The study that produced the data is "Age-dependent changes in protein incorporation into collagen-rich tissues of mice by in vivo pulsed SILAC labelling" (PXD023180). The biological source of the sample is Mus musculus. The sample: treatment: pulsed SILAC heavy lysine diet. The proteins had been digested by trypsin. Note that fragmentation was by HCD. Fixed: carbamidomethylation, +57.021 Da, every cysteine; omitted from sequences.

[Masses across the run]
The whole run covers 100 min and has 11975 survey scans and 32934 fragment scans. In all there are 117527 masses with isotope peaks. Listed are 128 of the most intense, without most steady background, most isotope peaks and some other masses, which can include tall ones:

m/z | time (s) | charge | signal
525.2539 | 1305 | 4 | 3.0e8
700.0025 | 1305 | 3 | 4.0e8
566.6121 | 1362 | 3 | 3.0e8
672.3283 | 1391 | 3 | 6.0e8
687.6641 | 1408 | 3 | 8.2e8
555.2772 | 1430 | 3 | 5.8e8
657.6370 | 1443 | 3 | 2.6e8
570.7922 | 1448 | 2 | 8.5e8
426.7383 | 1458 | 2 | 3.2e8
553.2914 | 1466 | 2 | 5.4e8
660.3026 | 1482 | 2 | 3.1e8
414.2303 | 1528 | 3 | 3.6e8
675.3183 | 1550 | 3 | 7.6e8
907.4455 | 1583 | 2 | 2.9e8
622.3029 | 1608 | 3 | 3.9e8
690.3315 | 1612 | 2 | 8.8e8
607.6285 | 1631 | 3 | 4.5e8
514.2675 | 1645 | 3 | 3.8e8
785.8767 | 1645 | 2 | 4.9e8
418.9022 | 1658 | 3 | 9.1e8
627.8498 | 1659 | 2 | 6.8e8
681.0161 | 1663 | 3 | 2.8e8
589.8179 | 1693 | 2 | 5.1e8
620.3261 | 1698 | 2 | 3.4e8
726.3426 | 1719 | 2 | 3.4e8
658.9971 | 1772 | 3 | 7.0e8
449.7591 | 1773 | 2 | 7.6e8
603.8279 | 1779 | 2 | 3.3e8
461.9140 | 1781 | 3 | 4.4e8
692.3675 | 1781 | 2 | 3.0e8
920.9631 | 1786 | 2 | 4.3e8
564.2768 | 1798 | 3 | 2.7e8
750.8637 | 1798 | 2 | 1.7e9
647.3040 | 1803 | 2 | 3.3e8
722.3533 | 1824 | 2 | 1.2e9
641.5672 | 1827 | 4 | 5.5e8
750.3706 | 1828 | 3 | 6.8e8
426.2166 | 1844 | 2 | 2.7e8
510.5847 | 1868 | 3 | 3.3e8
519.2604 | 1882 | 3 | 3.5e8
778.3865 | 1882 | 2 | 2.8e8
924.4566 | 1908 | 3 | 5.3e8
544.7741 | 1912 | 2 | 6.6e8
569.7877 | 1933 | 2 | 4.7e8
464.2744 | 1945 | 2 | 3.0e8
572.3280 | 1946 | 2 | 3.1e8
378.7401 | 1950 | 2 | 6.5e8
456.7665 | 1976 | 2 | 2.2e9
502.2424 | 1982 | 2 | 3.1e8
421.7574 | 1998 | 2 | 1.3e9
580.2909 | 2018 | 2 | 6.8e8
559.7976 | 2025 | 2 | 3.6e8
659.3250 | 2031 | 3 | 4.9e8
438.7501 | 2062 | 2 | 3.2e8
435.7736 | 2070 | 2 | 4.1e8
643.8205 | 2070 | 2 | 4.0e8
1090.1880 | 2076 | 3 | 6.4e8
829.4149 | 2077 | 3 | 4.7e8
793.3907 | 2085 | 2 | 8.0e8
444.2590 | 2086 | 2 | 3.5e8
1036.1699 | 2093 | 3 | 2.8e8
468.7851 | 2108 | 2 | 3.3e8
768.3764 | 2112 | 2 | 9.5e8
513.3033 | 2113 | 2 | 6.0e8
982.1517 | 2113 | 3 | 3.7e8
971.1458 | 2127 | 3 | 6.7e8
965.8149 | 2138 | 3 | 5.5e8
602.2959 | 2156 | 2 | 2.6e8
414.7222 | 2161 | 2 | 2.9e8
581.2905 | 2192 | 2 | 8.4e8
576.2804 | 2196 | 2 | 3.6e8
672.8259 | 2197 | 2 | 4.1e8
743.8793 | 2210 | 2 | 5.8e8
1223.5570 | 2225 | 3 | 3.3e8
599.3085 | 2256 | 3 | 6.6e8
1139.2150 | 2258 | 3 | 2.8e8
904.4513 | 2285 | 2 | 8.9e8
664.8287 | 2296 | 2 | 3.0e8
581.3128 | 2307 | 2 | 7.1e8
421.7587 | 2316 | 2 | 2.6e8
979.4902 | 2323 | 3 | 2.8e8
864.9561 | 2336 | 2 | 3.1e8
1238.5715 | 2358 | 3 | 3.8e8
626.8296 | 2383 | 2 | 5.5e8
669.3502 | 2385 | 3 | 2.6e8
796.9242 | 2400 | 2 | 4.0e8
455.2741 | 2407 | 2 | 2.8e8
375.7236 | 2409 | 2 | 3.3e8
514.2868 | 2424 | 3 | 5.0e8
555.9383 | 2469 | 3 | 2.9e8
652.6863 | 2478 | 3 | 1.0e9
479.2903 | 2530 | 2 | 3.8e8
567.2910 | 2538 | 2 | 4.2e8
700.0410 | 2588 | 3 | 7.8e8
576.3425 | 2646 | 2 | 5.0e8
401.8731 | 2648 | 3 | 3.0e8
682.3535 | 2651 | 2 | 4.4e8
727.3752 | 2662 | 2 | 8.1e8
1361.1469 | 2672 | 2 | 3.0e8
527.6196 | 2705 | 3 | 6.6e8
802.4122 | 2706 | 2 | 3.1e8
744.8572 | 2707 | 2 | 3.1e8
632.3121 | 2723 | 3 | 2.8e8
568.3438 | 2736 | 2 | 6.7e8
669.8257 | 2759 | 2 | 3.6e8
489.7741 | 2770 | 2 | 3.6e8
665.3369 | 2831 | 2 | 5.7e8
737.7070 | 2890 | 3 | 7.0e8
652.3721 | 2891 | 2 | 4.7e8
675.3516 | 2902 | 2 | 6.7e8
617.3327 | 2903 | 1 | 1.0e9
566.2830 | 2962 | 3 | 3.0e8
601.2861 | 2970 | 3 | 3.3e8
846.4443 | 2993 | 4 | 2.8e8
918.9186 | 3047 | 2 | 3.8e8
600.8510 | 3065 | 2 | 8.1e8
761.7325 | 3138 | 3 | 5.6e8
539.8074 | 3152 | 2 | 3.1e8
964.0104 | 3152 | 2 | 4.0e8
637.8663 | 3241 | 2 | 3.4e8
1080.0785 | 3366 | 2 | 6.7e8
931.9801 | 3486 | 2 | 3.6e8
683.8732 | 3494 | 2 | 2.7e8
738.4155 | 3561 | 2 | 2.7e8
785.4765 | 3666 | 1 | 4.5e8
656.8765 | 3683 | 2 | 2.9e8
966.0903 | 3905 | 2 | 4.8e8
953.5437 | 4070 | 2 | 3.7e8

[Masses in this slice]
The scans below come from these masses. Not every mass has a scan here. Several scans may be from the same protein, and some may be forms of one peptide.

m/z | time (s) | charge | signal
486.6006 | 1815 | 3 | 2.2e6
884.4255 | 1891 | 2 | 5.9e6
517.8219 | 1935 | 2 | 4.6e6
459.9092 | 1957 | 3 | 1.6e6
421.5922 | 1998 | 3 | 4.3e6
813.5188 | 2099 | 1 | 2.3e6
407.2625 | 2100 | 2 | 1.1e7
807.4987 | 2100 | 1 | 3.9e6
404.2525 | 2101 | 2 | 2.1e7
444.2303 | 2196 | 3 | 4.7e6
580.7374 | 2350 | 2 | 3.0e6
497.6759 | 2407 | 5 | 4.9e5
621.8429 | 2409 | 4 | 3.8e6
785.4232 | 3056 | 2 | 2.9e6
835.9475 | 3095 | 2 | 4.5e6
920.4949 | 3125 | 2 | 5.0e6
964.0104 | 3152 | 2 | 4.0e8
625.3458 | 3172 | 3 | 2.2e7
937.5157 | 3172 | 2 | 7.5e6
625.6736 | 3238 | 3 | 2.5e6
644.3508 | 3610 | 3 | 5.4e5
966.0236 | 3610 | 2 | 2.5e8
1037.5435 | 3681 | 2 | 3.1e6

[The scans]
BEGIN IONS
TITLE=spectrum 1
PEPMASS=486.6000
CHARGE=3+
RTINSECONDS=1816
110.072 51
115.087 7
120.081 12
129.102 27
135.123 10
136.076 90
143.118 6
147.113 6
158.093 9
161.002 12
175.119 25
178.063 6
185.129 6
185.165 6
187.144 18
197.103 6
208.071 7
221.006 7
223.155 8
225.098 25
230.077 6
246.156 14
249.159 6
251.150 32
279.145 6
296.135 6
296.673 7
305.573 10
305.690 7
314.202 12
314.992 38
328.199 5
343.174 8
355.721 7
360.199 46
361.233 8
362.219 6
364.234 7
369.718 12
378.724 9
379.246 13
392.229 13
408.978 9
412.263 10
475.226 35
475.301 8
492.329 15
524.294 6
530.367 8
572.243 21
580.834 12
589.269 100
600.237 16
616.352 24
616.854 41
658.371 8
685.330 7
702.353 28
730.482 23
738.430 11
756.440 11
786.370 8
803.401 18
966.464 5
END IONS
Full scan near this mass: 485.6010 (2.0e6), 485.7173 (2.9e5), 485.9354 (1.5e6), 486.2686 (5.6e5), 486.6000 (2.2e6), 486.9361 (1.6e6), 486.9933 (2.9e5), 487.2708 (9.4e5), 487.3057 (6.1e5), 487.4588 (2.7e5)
Peaks accounted for: 110.072 [H immonium]; 136.076 [Y immonium]; 158.093 [y1-17]; 175.119 [y1]; 223.155 [int. IH-28]; 230.077 [int. ND]; 246.156 [y2]; 251.150 [int. IH]; 328.199 [b5(2+)]; 343.174 [y3-17]; 360.199 [y3]; 361.233 [b3-18]; 362.219 [b3-17]; 364.234 [int. IHL]; 369.718 [b6-18(2+)]; 378.724 [b6(2+)]; 379.246 [b3]; 475.226 [y4]; 475.301 [b4-17]; 492.329 [b4]; 572.243 [y5-17]; 589.269 [y5]; 685.330 [y6-17]; 702.353 [y6]; 738.430 [b6-18]; 756.440 [b6]; 786.370 [y7-17]; 803.401 [y7]; 966.464 [y8]
Best candidate: KIHLYTLNDNAR
How sure: 99%
Next best: n/a
Source protein: Fibronectin (Fn1, P11276)

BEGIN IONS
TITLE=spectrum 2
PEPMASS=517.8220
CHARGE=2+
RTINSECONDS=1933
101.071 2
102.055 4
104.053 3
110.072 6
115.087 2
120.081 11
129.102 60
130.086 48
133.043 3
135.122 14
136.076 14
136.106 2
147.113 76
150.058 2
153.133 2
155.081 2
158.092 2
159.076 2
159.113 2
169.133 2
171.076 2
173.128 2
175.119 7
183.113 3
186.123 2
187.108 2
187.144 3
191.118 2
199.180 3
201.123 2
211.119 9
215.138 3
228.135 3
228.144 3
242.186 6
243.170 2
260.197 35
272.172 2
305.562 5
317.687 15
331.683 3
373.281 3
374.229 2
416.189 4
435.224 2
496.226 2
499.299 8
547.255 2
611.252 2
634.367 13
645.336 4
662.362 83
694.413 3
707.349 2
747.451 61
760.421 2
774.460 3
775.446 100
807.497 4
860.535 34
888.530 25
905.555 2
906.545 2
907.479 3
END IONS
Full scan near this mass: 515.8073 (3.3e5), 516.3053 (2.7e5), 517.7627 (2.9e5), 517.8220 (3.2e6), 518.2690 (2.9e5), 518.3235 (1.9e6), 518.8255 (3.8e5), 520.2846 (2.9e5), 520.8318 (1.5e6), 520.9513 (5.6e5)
Peaks accounted for: 129.102 [y1-18]; 130.086 [y1-17]; 136.076 [Y immonium]; 147.113 [y1]; 159.076 [int. TG]; 187.144 [int. IT-28]; 211.119 [b2-17]; 215.138 [int. IT]; 228.144 [b2]; 242.186 [y2-18]; 243.170 [y2-17]; 260.197 [y2]; 331.683 [b6(2+)]; 373.281 [y3]; 435.224 [int. ITGY]; 499.299 [b5]; 634.367 [a6]; 645.336 [b6-17]; 662.362 [b6]; 694.413 [y6]; 747.451 [a7]; 775.446 [b7]; 807.497 [y7]; 860.535 [a8]; 888.530 [b8]
Best candidate: ARITGYIIK
How sure: 99%
Next best: n/a
Source protein: Fibronectin (Fn1, P11276)

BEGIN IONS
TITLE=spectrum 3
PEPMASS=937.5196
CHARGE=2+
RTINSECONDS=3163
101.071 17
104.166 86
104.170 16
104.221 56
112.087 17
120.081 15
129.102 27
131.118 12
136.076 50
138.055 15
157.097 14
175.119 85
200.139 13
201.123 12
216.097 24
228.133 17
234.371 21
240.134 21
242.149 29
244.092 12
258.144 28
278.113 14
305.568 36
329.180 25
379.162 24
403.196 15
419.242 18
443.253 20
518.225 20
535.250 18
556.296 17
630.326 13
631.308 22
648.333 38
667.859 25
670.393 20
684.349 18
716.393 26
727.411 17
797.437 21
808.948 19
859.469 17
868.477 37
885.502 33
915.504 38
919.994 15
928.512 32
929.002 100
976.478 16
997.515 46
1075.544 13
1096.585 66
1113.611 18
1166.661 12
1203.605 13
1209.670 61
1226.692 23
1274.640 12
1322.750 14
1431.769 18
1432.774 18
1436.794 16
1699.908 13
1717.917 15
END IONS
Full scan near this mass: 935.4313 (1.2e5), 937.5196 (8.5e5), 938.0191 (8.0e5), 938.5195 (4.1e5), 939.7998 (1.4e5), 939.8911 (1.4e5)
Peaks accounted for: 101.071 [Q immonium]; 112.087 [R-17 immonium]; 129.102 [a2]; 136.076 [Y immonium]; 157.097 [b2]; 175.119 [y1]; 200.139 [int. NI-28]; 201.123 [int. VT]; 228.133 [int. NI]; 240.134 [b3-18]; 242.149 [int. LQ]; 258.144 [b3]; 278.113 [int. YN]; 379.162 [int. TYN]; 403.196 [b4-18]; 518.225 [b5-17]; 535.250 [b5]; 556.296 [y4-17]; 630.326 [b6-18]; 631.308 [b6-17]; 648.333 [b6]; 670.393 [y11(2+)]; 684.349 [y5-17]; 727.411 [y12(2+)]; 797.437 [y6-17]; 808.948 [y13(2+)]; 859.469 [y14(2+)]; 868.477 [y7-17]; 885.502 [y7]; 928.512 [precursor-18(2+)]; 929.002 [precursor-17(2+)]; 997.515 [y8-17]; 1096.585 [y9-17]; 1113.611 [y9]; 1209.670 [y10-17]; 1226.692 [y10]; 1322.750 [y11-17]; 1436.794 [y12-17]; 1699.908 [b15]; 1717.917 [y14]
Best candidate: GVTYNIIVEALQNQRR
How sure: 99%
Next best: n/a
Source protein: Fibronectin (Fn1, P11276)

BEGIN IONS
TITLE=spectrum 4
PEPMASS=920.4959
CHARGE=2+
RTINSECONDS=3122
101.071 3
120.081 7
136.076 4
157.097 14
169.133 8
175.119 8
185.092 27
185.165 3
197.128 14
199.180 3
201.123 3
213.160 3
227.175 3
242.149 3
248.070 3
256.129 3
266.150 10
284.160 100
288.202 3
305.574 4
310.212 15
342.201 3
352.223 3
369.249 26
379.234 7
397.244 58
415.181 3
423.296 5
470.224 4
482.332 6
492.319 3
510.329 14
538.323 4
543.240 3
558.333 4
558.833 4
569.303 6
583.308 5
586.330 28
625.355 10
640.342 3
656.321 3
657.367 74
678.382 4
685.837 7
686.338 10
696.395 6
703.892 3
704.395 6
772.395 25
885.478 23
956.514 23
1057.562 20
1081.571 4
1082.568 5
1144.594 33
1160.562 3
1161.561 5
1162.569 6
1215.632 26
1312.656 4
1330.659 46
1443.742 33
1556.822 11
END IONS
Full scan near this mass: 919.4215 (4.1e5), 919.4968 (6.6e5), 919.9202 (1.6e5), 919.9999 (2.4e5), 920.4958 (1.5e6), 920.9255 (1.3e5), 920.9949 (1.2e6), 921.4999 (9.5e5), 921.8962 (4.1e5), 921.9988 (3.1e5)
Peaks accounted for: 157.097 [a2]; 169.133 [int. PV-28]; 175.119 [y1]; 185.092 [b2]; 185.165 [int. VI-28]; 197.128 [int. PV]; 199.180 [int. II-28]; 213.160 [int. VI]; 227.175 [int. II]; 256.129 [int. APS]; 266.150 [b3-18]; 284.160 [b3]; 288.202 [y2]; 310.212 [int. PVI]; 342.201 [int. IID]; 369.249 [a4]; 379.234 [b4-18]; 397.244 [b4]; 423.296 [int. PVII]; 482.332 [a5]; 492.319 [b5-18]; 510.329 [b5]; 538.323 [int. PVIID]; 569.303 [y5-17]; 586.330 [y5]; 625.355 [b6]; 640.342 [y6-17]; 657.367 [y6]; 678.382 [b7-18]; 696.395 [b7]; 772.395 [y7]; 885.478 [y8]; 956.514 [y9]; 1057.562 [y10]; 1144.594 [y11]; 1215.632 [y12]; 1312.656 [y13-18]; 1330.659 [y13]; 1443.742 [y14]; 1556.822 [y15]
Best candidate: SPVIIDASTAIDAPSNLR
How sure: 99%
Next best: n/a
Source protein: Fibronectin (Fn1, P11276)

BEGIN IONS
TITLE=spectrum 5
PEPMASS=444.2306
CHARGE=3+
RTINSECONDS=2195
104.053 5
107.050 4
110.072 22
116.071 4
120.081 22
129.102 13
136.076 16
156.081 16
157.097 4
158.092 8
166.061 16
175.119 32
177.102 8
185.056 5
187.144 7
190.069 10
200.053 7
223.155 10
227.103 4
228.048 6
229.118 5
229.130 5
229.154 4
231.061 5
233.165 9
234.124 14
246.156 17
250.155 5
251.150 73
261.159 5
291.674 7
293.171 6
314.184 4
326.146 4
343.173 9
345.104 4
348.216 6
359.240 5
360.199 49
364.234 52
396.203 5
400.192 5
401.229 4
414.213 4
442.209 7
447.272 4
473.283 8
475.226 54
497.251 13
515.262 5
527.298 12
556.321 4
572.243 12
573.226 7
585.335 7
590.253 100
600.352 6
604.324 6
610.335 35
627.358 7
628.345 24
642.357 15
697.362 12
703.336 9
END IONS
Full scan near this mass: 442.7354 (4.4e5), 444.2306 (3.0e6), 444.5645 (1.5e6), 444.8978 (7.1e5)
Relative to scan 1, the neutral mass is about 127.11 Da lighter. Recurring here: that scan's y1, y2, y3 and y4.
Peaks accounted for: 110.072 [H immonium]; 136.076 [Y immonium]; 158.092 [y1-17]; 175.119 [y1]; 223.155 [a2]; 229.118 [int. LN(+0.98)]; 229.130 [y2-17]; 231.061 [int. N(+0.98)D]; 246.156 [y2]; 251.150 [b2]; 343.173 [y3-17]; 345.104 [int. N(+0.98)DN]; 360.199 [y3]; 364.234 [b3]; 414.213 [int. HLY]; 475.226 [y4]; 515.262 [int. HLYT]; 527.298 [b4]; 572.243 [y5-18]; 573.226 [y5-17]; 590.253 [y5]; 600.352 [a5]; 610.335 [b5-18]; 628.345 [b5]; 703.336 [y6]
Best candidate: IHLYTLN(+0.98)DNAR
How sure: 99%
Next best: n/a
Source protein: Fibronectin (Fn1, P11276)

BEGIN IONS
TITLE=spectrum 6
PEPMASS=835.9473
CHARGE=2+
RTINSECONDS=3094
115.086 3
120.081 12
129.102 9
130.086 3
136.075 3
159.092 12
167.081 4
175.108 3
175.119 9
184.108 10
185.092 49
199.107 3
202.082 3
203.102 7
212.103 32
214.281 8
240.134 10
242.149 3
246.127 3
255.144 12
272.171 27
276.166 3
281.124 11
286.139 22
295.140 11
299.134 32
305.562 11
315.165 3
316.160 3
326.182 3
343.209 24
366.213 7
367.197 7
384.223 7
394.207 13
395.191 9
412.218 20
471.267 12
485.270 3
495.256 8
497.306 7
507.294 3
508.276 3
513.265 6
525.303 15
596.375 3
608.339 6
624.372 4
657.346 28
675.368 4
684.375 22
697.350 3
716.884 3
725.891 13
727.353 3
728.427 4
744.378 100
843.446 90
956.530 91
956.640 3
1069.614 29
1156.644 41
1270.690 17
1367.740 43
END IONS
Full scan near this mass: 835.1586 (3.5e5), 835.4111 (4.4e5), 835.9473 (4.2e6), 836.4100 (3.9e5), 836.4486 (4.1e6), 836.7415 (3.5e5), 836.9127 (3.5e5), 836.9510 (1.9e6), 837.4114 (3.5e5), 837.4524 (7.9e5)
Peaks accounted for: 159.092 [W immonium]; 175.108 [a2]; 175.119 [y1]; 184.108 [int. PN-28]; 185.092 [b2-18]; 199.107 [int. TP]; 202.082 [int. NS]; 203.102 [b2]; 212.103 [int. PN]; 255.144 [y2-17]; 272.171 [y2]; 281.124 [int. PNS-18]; 286.139 [b3-18]; 299.134 [int. PNS]; 315.165 [int. NSL]; 326.182 [y3-17]; 343.209 [y3]; 412.218 [int. PNSL]; 471.267 [y4]; 525.303 [int. PNSLL]; 624.372 [int. PNSLLV]; 657.346 [y5]; 675.368 [y12-18(2+)]; 684.375 [y12(2+)]; 697.350 [b7-18]; 725.891 [y13-18(2+)]; 727.353 [y6-17]; 744.378 [y6]; 843.446 [y7]; 956.530 [y8]; 1069.614 [y9]; 1156.644 [y10]; 1270.690 [y11]; 1367.740 [y12]
Best candidate: TTTPNSLLVSWQAPR
How sure: 99%
Next best: n/a
Source protein: Fibronectin (Fn1, P11276)

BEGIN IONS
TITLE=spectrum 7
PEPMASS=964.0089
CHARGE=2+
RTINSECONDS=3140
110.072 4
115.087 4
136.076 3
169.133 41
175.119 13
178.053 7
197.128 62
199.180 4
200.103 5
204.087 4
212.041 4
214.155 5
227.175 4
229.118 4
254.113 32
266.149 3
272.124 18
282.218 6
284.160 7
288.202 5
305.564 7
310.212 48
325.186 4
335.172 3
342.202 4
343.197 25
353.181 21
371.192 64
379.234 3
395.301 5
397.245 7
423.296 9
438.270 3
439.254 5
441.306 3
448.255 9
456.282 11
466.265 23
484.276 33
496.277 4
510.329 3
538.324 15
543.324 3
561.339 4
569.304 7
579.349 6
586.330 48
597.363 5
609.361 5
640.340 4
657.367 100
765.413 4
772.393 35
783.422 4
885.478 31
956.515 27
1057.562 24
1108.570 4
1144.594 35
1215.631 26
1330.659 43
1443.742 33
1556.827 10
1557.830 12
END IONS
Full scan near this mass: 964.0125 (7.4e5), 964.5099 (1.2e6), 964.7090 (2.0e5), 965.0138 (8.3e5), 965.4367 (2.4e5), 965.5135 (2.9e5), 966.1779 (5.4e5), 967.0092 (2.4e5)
Relative to scan 4, this peptide measures about 87.03 Da heavier. Shared peaks include scan 4's y8, y9, y10, y11, y12, y13, y14 and y15. Shifted by that mass: scan 4's b2 to 272.124 (b3 here), b3 to 371.192 (b4 here), b4 to 484.276 (b5 here), b5 to 597.363 (b6 here), b7 to 783.422 (b8 here).
Peaks accounted for: 169.133 [int. PV-28]; 175.119 [y1]; 197.128 [int. PV]; 199.180 [int. II-28]; 227.175 [int. II]; 229.118 [int. ID]; 254.113 [b3-18]; 266.149 [int. SPV-18]; 272.124 [b3]; 284.160 [int. SPV]; 288.202 [y2]; 310.212 [int. PVI]; 342.202 [int. IID]; 343.197 [a4]; 353.181 [b4-18]; 371.192 [b4]; 397.245 [int. SPVI]; 423.296 [int. PVII]; 456.282 [a5]; 466.265 [b5-18]; 484.276 [b5]; 538.324 [int. PVIID]; 569.304 [y5-17]; 579.349 [b6-18]; 586.330 [y5]; 597.363 [b6]; 609.361 [int. PVIIDA]; 640.340 [y6-17]; 657.367 [y6]; 765.413 [b8-18]; 772.393 [y7]; 783.422 [b8]; 885.478 [y8]; 956.515 [y9]; 1057.562 [y10]; 1144.594 [y11]; 1215.631 [y12]; 1330.659 [y13]; 1443.742 [y14]; 1556.827 [y15]; 1557.830 [y15 iso1]
Best candidate: SSPVIIDASTAIDAPSNLR
How sure: 99%
Next best: n/a
Source protein: Fibronectin (Fn1, P11276)

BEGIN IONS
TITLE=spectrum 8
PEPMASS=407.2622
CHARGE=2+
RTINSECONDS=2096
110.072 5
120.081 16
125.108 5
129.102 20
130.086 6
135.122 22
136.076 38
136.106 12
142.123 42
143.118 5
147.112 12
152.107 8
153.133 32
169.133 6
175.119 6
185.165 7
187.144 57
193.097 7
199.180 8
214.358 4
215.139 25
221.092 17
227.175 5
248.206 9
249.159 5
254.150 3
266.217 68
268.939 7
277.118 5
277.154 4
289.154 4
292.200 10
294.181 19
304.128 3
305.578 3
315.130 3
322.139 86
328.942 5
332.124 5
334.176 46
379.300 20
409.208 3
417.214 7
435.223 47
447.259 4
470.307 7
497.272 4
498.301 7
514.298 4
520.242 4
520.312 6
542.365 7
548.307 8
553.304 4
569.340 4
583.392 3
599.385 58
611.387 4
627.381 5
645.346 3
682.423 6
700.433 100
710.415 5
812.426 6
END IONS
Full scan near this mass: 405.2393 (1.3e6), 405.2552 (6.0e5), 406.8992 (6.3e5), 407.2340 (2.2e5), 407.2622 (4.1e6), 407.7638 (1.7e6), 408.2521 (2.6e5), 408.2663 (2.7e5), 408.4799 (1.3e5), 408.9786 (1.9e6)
Peaks accounted for: 135.122 [y1-18]; 136.076 [Y immonium]; 136.106 [y1-17]; 153.133 [y1]; 187.144 [a2]; 193.097 [int. GY-28]; 199.180 [int. II-28]; 215.139 [b2]; 221.092 [int. GY]; 227.175 [int. II]; 248.206 [y2-18]; 249.159 [int. YI-28]; 254.150 [b3-18]; 266.217 [y2]; 277.154 [int. YI]; 304.128 [int. TGY-18]; 322.139 [int. TGY]; 334.176 [int. GYI]; 379.300 [y3]; 417.214 [b4-18]; 435.223 [b4]; 447.259 [int. GYII]; 520.312 [a5]; 542.365 [y4]; 548.307 [b5]; 599.385 [y5]; 682.423 [y6-18]; 700.433 [y6]
Best candidate: ITGYIIK(+6.02)
How sure: 99%
Next best: n/a
Source protein: Fibronectin (Fn1, P11276)

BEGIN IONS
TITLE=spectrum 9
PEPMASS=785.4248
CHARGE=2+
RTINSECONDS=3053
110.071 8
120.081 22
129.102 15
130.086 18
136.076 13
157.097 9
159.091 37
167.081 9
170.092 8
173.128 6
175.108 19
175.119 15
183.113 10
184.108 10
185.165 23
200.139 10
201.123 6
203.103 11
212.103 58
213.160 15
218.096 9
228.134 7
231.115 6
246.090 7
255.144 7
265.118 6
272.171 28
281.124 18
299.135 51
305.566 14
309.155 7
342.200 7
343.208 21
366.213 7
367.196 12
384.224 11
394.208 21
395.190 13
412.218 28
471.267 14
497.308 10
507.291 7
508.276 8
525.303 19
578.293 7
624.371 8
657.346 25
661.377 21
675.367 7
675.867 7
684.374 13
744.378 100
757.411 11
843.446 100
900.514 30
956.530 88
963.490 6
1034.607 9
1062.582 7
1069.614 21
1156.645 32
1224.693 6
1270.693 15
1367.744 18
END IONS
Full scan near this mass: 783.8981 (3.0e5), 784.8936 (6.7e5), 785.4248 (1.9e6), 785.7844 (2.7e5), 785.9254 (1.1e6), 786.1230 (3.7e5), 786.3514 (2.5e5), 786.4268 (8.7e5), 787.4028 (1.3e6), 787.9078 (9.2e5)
Compared with scan 6, this peptide measures about 101.05 Da lighter. Shared peaks include scan 6's y6, y7, y8, y9, y10, y11, y12 and y12(2+).
Peaks accounted for: 159.091 [W immonium]; 173.128 [int. SL-28]; 175.108 [a2]; 175.119 [y1]; 183.113 [int. SL-18]; 184.108 [int. PN-28]; 185.165 [int. LV-28]; 201.123 [int. SL]; 203.103 [b2]; 212.103 [int. PN]; 213.160 [int. LV]; 255.144 [y2-17]; 272.171 [y2]; 281.124 [int. PNS-18]; 299.135 [int. PNS]; 343.208 [y3]; 412.218 [int. PNSL]; 471.267 [y4]; 525.303 [int. PNSLL]; 624.371 [int. PNSLLV]; 657.346 [y5]; 675.367 [y12-18(2+)]; 675.867 [y12-17(2+)]; 684.374 [y12(2+)]; 744.378 [y6]; 843.446 [y7]; 956.530 [y8]; 1069.614 [y9]; 1156.645 [y10]; 1270.693 [y11]; 1367.744 [y12]
Best candidate: TTPNSLLVSWQAPR
How sure: 99%
Next best: n/a
Source protein: Fibronectin (Fn1, P11276)

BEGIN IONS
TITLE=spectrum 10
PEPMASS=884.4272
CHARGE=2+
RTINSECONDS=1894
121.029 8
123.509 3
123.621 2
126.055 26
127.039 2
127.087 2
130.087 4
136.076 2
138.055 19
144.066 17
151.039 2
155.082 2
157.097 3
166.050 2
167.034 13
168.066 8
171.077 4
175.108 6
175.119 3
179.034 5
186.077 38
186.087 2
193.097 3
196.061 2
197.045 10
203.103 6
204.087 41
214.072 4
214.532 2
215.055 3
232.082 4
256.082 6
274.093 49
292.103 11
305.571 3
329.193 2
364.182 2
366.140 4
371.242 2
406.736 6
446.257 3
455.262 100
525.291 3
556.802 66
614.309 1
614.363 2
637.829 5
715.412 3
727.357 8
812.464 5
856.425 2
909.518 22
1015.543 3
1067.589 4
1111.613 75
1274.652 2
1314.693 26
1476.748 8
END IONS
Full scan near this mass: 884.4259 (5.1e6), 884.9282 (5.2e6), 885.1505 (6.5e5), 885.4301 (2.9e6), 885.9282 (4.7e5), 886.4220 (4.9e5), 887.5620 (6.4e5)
Peaks accounted for: 138.055 [HexNAc fragment]; 144.066 [HexNAc fragment]; 168.066 [HexNAc-2H2O]; 175.108 [a2]; 175.119 [y1]; 186.077 [HexNAc-H2O]; 203.103 [b2]; 204.087 [HexNAc]; 274.093 [NeuAc-H2O]; 292.103 [NeuAc]; 366.140 [HexHexNAc]; 371.242 [y3]; 406.736 [y8(2+)]; 446.257 [y9-18(2+)]; 455.262 [y9(2+)]; 614.363 [y6]; 715.412 [y7]; 812.464 [y8]; 909.518 [y9]; 1111.613 [Y0]; 1314.693 [Y1]
Best candidate: TTPPTAATPVR, carrying O-linked sugar of composition HexNAc1Hex1NeuAc1 (+656.228 Da) at an undetermined site
How sure: 90%
Next best: n/a
Source protein: Fibronectin (Fn1, P11276)

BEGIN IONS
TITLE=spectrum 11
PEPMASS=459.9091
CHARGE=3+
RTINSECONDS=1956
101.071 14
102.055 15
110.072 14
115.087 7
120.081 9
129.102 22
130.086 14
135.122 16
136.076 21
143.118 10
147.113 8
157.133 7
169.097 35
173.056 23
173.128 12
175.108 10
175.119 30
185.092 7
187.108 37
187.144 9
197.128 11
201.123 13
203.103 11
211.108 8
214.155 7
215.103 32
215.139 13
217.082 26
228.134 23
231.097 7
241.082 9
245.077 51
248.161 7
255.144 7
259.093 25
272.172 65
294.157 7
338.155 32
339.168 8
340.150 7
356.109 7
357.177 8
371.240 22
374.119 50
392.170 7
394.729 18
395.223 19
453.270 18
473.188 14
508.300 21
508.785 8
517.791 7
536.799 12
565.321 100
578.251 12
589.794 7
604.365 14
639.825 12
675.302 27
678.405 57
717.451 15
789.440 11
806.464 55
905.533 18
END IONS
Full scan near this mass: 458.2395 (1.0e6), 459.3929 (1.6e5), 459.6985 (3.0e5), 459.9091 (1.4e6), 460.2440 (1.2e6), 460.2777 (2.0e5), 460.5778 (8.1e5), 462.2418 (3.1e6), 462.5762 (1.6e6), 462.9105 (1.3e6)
Peaks accounted for: 101.071 [Q immonium]; 102.055 [E immonium]; 110.072 [H immonium]; 175.119 [y1]; 187.108 [a2]; 197.128 [int. VP]; 215.103 [b2]; 217.082 [int. DE-28]; 228.134 [int. VQ]; 231.097 [int. EE-28]; 241.082 [int. EE-18]; 245.077 [int. DE]; 255.144 [y2-17]; 259.093 [int. EE]; 272.172 [y2]; 294.157 [int. GHV]; 339.168 [int. EVQ-18]; 356.109 [int. DEE-18]; 357.177 [int. EVQ]; 371.240 [y3]; 374.119 [int. DEE]; 395.223 [y7-17(2+)]; 453.270 [y8(2+)]; 473.188 [b4]; 508.300 [y4]; 508.785 [y9-18(2+)]; 517.791 [y9(2+)]; 565.321 [y5]; 639.825 [y11(2+)]; 678.405 [y6]; 789.440 [y7-17]; 806.464 [y7]; 905.533 [y8]
Best candidate: VDEEVQIGHVPR
How sure: 99%
Next best: n/a
Source protein: Fibronectin (Fn1, P11276)

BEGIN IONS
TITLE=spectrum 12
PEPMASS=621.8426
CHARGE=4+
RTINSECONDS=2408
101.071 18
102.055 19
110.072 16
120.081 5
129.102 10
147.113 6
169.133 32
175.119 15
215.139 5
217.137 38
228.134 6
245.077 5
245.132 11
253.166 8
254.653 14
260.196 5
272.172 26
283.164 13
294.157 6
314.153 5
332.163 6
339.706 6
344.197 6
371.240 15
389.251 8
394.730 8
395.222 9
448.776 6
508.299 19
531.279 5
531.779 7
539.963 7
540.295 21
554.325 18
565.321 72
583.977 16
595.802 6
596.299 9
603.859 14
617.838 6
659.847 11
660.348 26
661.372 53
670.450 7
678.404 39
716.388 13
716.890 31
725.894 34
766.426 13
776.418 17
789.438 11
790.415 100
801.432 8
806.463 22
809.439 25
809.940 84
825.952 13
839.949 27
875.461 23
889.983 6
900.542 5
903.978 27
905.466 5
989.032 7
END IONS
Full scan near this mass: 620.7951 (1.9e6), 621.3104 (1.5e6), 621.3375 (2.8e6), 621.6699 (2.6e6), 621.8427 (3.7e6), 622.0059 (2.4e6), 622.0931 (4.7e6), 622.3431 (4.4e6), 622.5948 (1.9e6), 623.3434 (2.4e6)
Relative to scan 11, this peptide measures about 1106.64 Da heavier. Shared peaks include that scan's y1, y2, y3, y4, y5, y6 and y7.
Peaks accounted for: 101.071 [Q immonium]; 102.055 [E immonium]; 110.072 [H immonium]; 175.119 [y1]; 228.134 [int. VQ]; 245.077 [int. DE]; 253.166 [b2-17]; 254.653 [y4(2+)]; 272.172 [y2]; 283.164 [y5(2+)]; 294.157 [int. GHV]; 339.706 [y6(2+)]; 371.240 [y3]; 395.222 [y7-17(2+)]; 448.776 [b7(2+)]; 508.299 [y4]; 554.325 [b9(2+)]; 565.321 [y5]; 603.859 [b10(2+)]; 661.372 [b11(2+)]; 678.404 [y6]; 716.890 [b12-18(2+)]; 725.894 [b12(2+)]; 789.438 [y7-17]; 790.415 [b13(2+)]; 806.463 [y7]; 839.949 [b14(2+)]; 903.978 [b15(2+)]; 989.032 [b17(2+)]
Best candidate: LRPRPYLPNVDEEVQIGHVPR
How sure: 99%
Next best: n/a
Source protein: Fibronectin (Fn1, P11276)

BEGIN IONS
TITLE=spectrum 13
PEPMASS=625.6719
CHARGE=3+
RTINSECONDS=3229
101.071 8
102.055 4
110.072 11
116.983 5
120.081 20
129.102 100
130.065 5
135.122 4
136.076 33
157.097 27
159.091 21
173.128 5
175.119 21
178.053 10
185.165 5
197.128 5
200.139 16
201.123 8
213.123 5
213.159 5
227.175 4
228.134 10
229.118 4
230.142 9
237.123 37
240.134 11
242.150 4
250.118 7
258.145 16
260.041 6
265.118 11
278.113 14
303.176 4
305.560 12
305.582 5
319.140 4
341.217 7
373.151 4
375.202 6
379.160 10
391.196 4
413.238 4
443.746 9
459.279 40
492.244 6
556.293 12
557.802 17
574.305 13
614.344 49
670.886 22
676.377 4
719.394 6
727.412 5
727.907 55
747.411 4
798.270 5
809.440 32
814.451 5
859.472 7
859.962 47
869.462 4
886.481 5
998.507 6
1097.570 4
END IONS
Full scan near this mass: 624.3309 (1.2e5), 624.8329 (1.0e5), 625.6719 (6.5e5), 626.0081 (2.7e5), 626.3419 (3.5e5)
Relative to scan 3, this peptide measures about 0.97 Da heavier. Shared peaks include that scan's b2, b3 and y1. Shifted by that mass, divided by the ion's charge: scan 3's y7 to 886.481, y11(2+) to 670.886, y12(2+) to 727.907, y13(2+) to 809.440, y14(2+) to 859.962.
Peaks accounted for: 101.071 [Q immonium]; 102.055 [E immonium]; 129.102 [a2]; 136.076 [Y immonium]; 157.097 [b2]; 173.128 [int. VT-28]; 175.119 [y1]; 185.165 [int. IV-28]; 200.139 [int. NI-28]; 201.123 [int. VT]; 213.159 [int. IV]; 227.175 [int. II]; 228.134 [int. NI]; 229.118 [int. VE]; 230.142 [y3(2+)]; 237.123 [int. TY-28]; 240.134 [b3-18]; 242.150 [int. LQ]; 250.118 [int. YN-28]; 258.145 [b3]; 265.118 [int. TY]; 278.113 [int. YN]; 341.217 [int. NII]; 379.160 [int. TYN]; 391.196 [int. YNI]; 413.238 [int. IVEA]; 443.746 [y7(2+)]; 459.279 [y3]; 492.244 [int. TYNI]; 556.293 [y4-18]; 557.802 [y9(2+)]; 574.305 [y4]; 614.344 [y10(2+)]; 670.886 [y11(2+)]; 719.394 [y12-17(2+)]; 727.907 [y12(2+)]; 809.440 [y13(2+)]; 859.962 [y14(2+)]; 869.462 [y7-17]; 886.481 [y7]; 998.507 [y8-17]; 1097.570 [y9-17]
Best candidate: GVTYNIIVEALQN(+0.98)QRR
How sure: 98%
Next best: n/a
Source protein: Fibronectin (Fn1, P11276)

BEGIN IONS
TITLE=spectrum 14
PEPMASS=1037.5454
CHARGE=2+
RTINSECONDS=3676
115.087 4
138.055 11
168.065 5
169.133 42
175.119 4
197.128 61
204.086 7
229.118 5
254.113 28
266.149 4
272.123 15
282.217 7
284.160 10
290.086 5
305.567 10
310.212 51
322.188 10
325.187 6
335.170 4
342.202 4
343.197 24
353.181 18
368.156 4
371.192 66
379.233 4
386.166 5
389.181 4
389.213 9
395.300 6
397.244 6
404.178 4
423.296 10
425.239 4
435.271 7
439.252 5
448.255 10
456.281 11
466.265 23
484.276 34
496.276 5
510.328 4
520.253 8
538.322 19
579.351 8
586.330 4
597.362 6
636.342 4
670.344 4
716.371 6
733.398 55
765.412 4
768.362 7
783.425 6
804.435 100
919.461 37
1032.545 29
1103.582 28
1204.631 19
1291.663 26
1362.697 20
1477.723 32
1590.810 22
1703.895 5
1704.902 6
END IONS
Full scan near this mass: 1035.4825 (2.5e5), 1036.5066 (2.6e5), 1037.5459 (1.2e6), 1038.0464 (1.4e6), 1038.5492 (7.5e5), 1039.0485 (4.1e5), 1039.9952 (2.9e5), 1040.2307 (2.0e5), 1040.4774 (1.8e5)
Relative to scan 7, this peptide measures about 147.07 Da heavier. Shared peaks include that scan's b3, b4, b5, b6 and b8. Shifted by that mass: that scan's y1 to 322.188 (y2 here), y2 to 435.271 (y3 here), y5 to 733.398 (y6 here), y6 to 804.435 (y7 here), y7 to 919.461 (y8 here).
Peaks accounted for: 169.133 [int. PV-28]; 197.128 [int. PV]; 229.118 [int. ID]; 254.113 [b3-18]; 266.149 [int. SPV-18]; 272.123 [b3]; 284.160 [int. SPV]; 310.212 [int. PVI]; 322.188 [y2]; 342.202 [int. IID]; 343.197 [a4]; 353.181 [b4-18]; 371.192 [b4]; 397.244 [int. SPVI]; 423.296 [int. PVII]; 435.271 [y3]; 456.281 [a5]; 466.265 [b5-18]; 484.276 [b5]; 538.322 [int. PVIID]; 579.351 [b6-18]; 597.362 [b6]; 636.342 [y5]; 716.371 [y6-17]; 733.398 [y6]; 765.412 [b8-18]; 783.425 [b8]; 804.435 [y7]; 919.461 [y8]; 1032.545 [y9]; 1103.582 [y10]; 1204.631 [y11]; 1291.663 [y12]; 1362.697 [y13]; 1477.723 [y14]; 1590.810 [y15]; 1703.895 [y16]; 1704.902 [y16 iso1]
Best candidate: SSPVIIDASTAIDAPSNLRF
How sure: 99%
Next best: n/a
Source protein: Fibronectin (Fn1, P11276)

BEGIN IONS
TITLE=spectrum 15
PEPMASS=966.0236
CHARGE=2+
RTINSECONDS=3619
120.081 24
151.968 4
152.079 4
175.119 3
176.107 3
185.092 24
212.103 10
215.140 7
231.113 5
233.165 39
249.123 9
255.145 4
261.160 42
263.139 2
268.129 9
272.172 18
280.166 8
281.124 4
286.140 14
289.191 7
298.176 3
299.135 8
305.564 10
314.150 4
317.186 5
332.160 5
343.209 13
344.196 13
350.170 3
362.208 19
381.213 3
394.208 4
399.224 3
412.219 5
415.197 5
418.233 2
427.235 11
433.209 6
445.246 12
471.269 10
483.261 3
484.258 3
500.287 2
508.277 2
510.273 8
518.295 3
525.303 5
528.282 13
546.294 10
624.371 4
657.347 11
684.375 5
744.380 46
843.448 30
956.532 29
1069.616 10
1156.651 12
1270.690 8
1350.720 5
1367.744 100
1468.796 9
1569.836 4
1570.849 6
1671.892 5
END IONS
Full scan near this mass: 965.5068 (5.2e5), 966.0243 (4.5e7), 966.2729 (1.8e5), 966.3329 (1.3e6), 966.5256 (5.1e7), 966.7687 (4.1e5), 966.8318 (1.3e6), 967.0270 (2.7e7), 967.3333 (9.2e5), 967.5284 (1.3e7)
Against scan 6, this peptide measures about 260.15 Da heavier. Shared peaks include that scan's y6, y7, y8, y9, y10, y11, y12 and y12(2+).
Peaks accounted for: 120.081 [F immonium]; 175.119 [y1]; 212.103 [int. PN]; 215.140 [int. LT]; 233.165 [a2]; 255.145 [y2-17]; 261.160 [b2]; 272.172 [y2]; 281.124 [int. PNS-18]; 299.135 [int. PNS]; 343.209 [y3]; 344.196 [b3-18]; 362.208 [b3]; 412.219 [int. PNSL]; 445.246 [b4-18]; 471.269 [y4]; 525.303 [int. PNSLL]; 546.294 [b5-18]; 624.371 [int. PNSLLV]; 657.347 [y5]; 684.375 [y12(2+)]; 744.380 [y6]; 843.448 [y7]; 956.532 [y8]; 1069.616 [y9]; 1156.651 [y10]; 1270.690 [y11]; 1350.720 [y12-17]; 1367.744 [y12]; 1468.796 [y13]; 1569.836 [y14]; 1570.849 [y14 iso1]
Best candidate: FLTTTPNSLLVSWQAPR
How sure: 99%
Next best: n/a
Source protein: Fibronectin (Fn1, P11276)

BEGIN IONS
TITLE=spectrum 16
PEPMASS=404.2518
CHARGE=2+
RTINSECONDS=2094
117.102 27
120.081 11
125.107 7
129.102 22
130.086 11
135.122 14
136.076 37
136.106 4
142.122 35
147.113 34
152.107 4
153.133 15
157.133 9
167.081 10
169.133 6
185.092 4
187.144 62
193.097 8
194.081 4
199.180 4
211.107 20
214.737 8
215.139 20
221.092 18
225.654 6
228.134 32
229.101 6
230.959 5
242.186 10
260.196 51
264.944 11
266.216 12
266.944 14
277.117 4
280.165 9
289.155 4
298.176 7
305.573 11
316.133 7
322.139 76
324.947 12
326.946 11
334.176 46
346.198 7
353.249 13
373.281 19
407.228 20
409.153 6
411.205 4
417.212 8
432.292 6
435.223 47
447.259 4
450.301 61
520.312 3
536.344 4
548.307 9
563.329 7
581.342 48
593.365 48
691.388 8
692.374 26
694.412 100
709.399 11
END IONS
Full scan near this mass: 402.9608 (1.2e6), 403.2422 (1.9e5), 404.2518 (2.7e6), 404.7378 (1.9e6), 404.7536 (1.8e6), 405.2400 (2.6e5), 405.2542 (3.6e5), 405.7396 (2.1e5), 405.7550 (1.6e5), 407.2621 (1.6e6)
Relative to scan 8, the neutral mass is about 6.02 Da lighter. The peaks in common include scan 8's b2, b4 and b5. Moved by the same mass: that scan's y1 to 147.113, y2 to 260.196, y3 to 373.281, y4 to 536.344, y5 to 593.365.
Peaks accounted for: 129.102 [y1-18]; 130.086 [y1-17]; 136.076 [Y immonium]; 147.113 [y1]; 187.144 [a2]; 215.139 [b2]; 242.186 [y2-18]; 260.196 [y2]; 322.139 [int. TGY]; 334.176 [int. GYI]; 373.281 [y3]; 407.228 [a4]; 417.212 [b4-18]; 435.223 [b4]; 447.259 [int. GYII]; 520.312 [a5]; 536.344 [y4]; 548.307 [b5]; 593.365 [y5]; 694.412 [y6]
Best candidate: ITGYIIK
How sure: 99%
Next best: n/a
Source protein: Fibronectin (Fn1, P11276)

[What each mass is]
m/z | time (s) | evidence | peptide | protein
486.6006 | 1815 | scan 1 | KIHLYTLNDNAR | Fn1
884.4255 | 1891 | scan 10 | TTPPTAATPVR, carrying O-linked sugar of composition HexNAc1Hex1NeuAc1 (+656.228 Da) at an undetermined site | Fn1
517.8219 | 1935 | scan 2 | ARITGYIIK | Fn1
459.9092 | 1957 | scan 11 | VDEEVQIGHVPR | Fn1
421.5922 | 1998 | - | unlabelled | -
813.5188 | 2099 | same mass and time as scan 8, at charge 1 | ITGYIIK(+6.02) | Fn1
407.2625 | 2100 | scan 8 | ITGYIIK(+6.02) | Fn1
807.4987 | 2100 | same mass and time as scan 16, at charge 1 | ITGYIIK | Fn1
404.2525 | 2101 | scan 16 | ITGYIIK | Fn1
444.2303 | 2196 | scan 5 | IHLYTLN(+0.98)DNAR | Fn1
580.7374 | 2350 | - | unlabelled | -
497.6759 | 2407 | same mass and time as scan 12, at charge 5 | LRPRPYLPNVDEEVQIGHVPR | Fn1
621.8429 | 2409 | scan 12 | LRPRPYLPNVDEEVQIGHVPR | Fn1
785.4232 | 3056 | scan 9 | TTPNSLLVSWQAPR | Fn1
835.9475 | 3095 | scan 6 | TTTPNSLLVSWQAPR | Fn1
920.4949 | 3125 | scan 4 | SPVIIDASTAIDAPSNLR | Fn1
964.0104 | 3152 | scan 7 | SSPVIIDASTAIDAPSNLR | Fn1
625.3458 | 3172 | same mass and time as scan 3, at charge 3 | GVTYNIIVEALQNQRR | Fn1
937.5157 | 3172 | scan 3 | GVTYNIIVEALQNQRR | Fn1
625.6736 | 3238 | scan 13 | GVTYNIIVEALQN(+0.98)QRR | Fn1
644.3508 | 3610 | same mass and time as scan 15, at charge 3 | FLTTTPNSLLVSWQAPR | Fn1
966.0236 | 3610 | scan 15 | FLTTTPNSLLVSWQAPR | Fn1
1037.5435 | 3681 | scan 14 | SSPVIIDASTAIDAPSNLRF | Fn1

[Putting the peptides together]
- Scans 1, 2, 3, 4, 5, 6, 7, 8, 9, 10, 11, 12, 13, 14, 15 and 16: 14 peptides of Fibronectin (Fn1, P11276). These scans cover residues 1970-2026, 2150-2181 and 2255-2270 of its 2477 residues.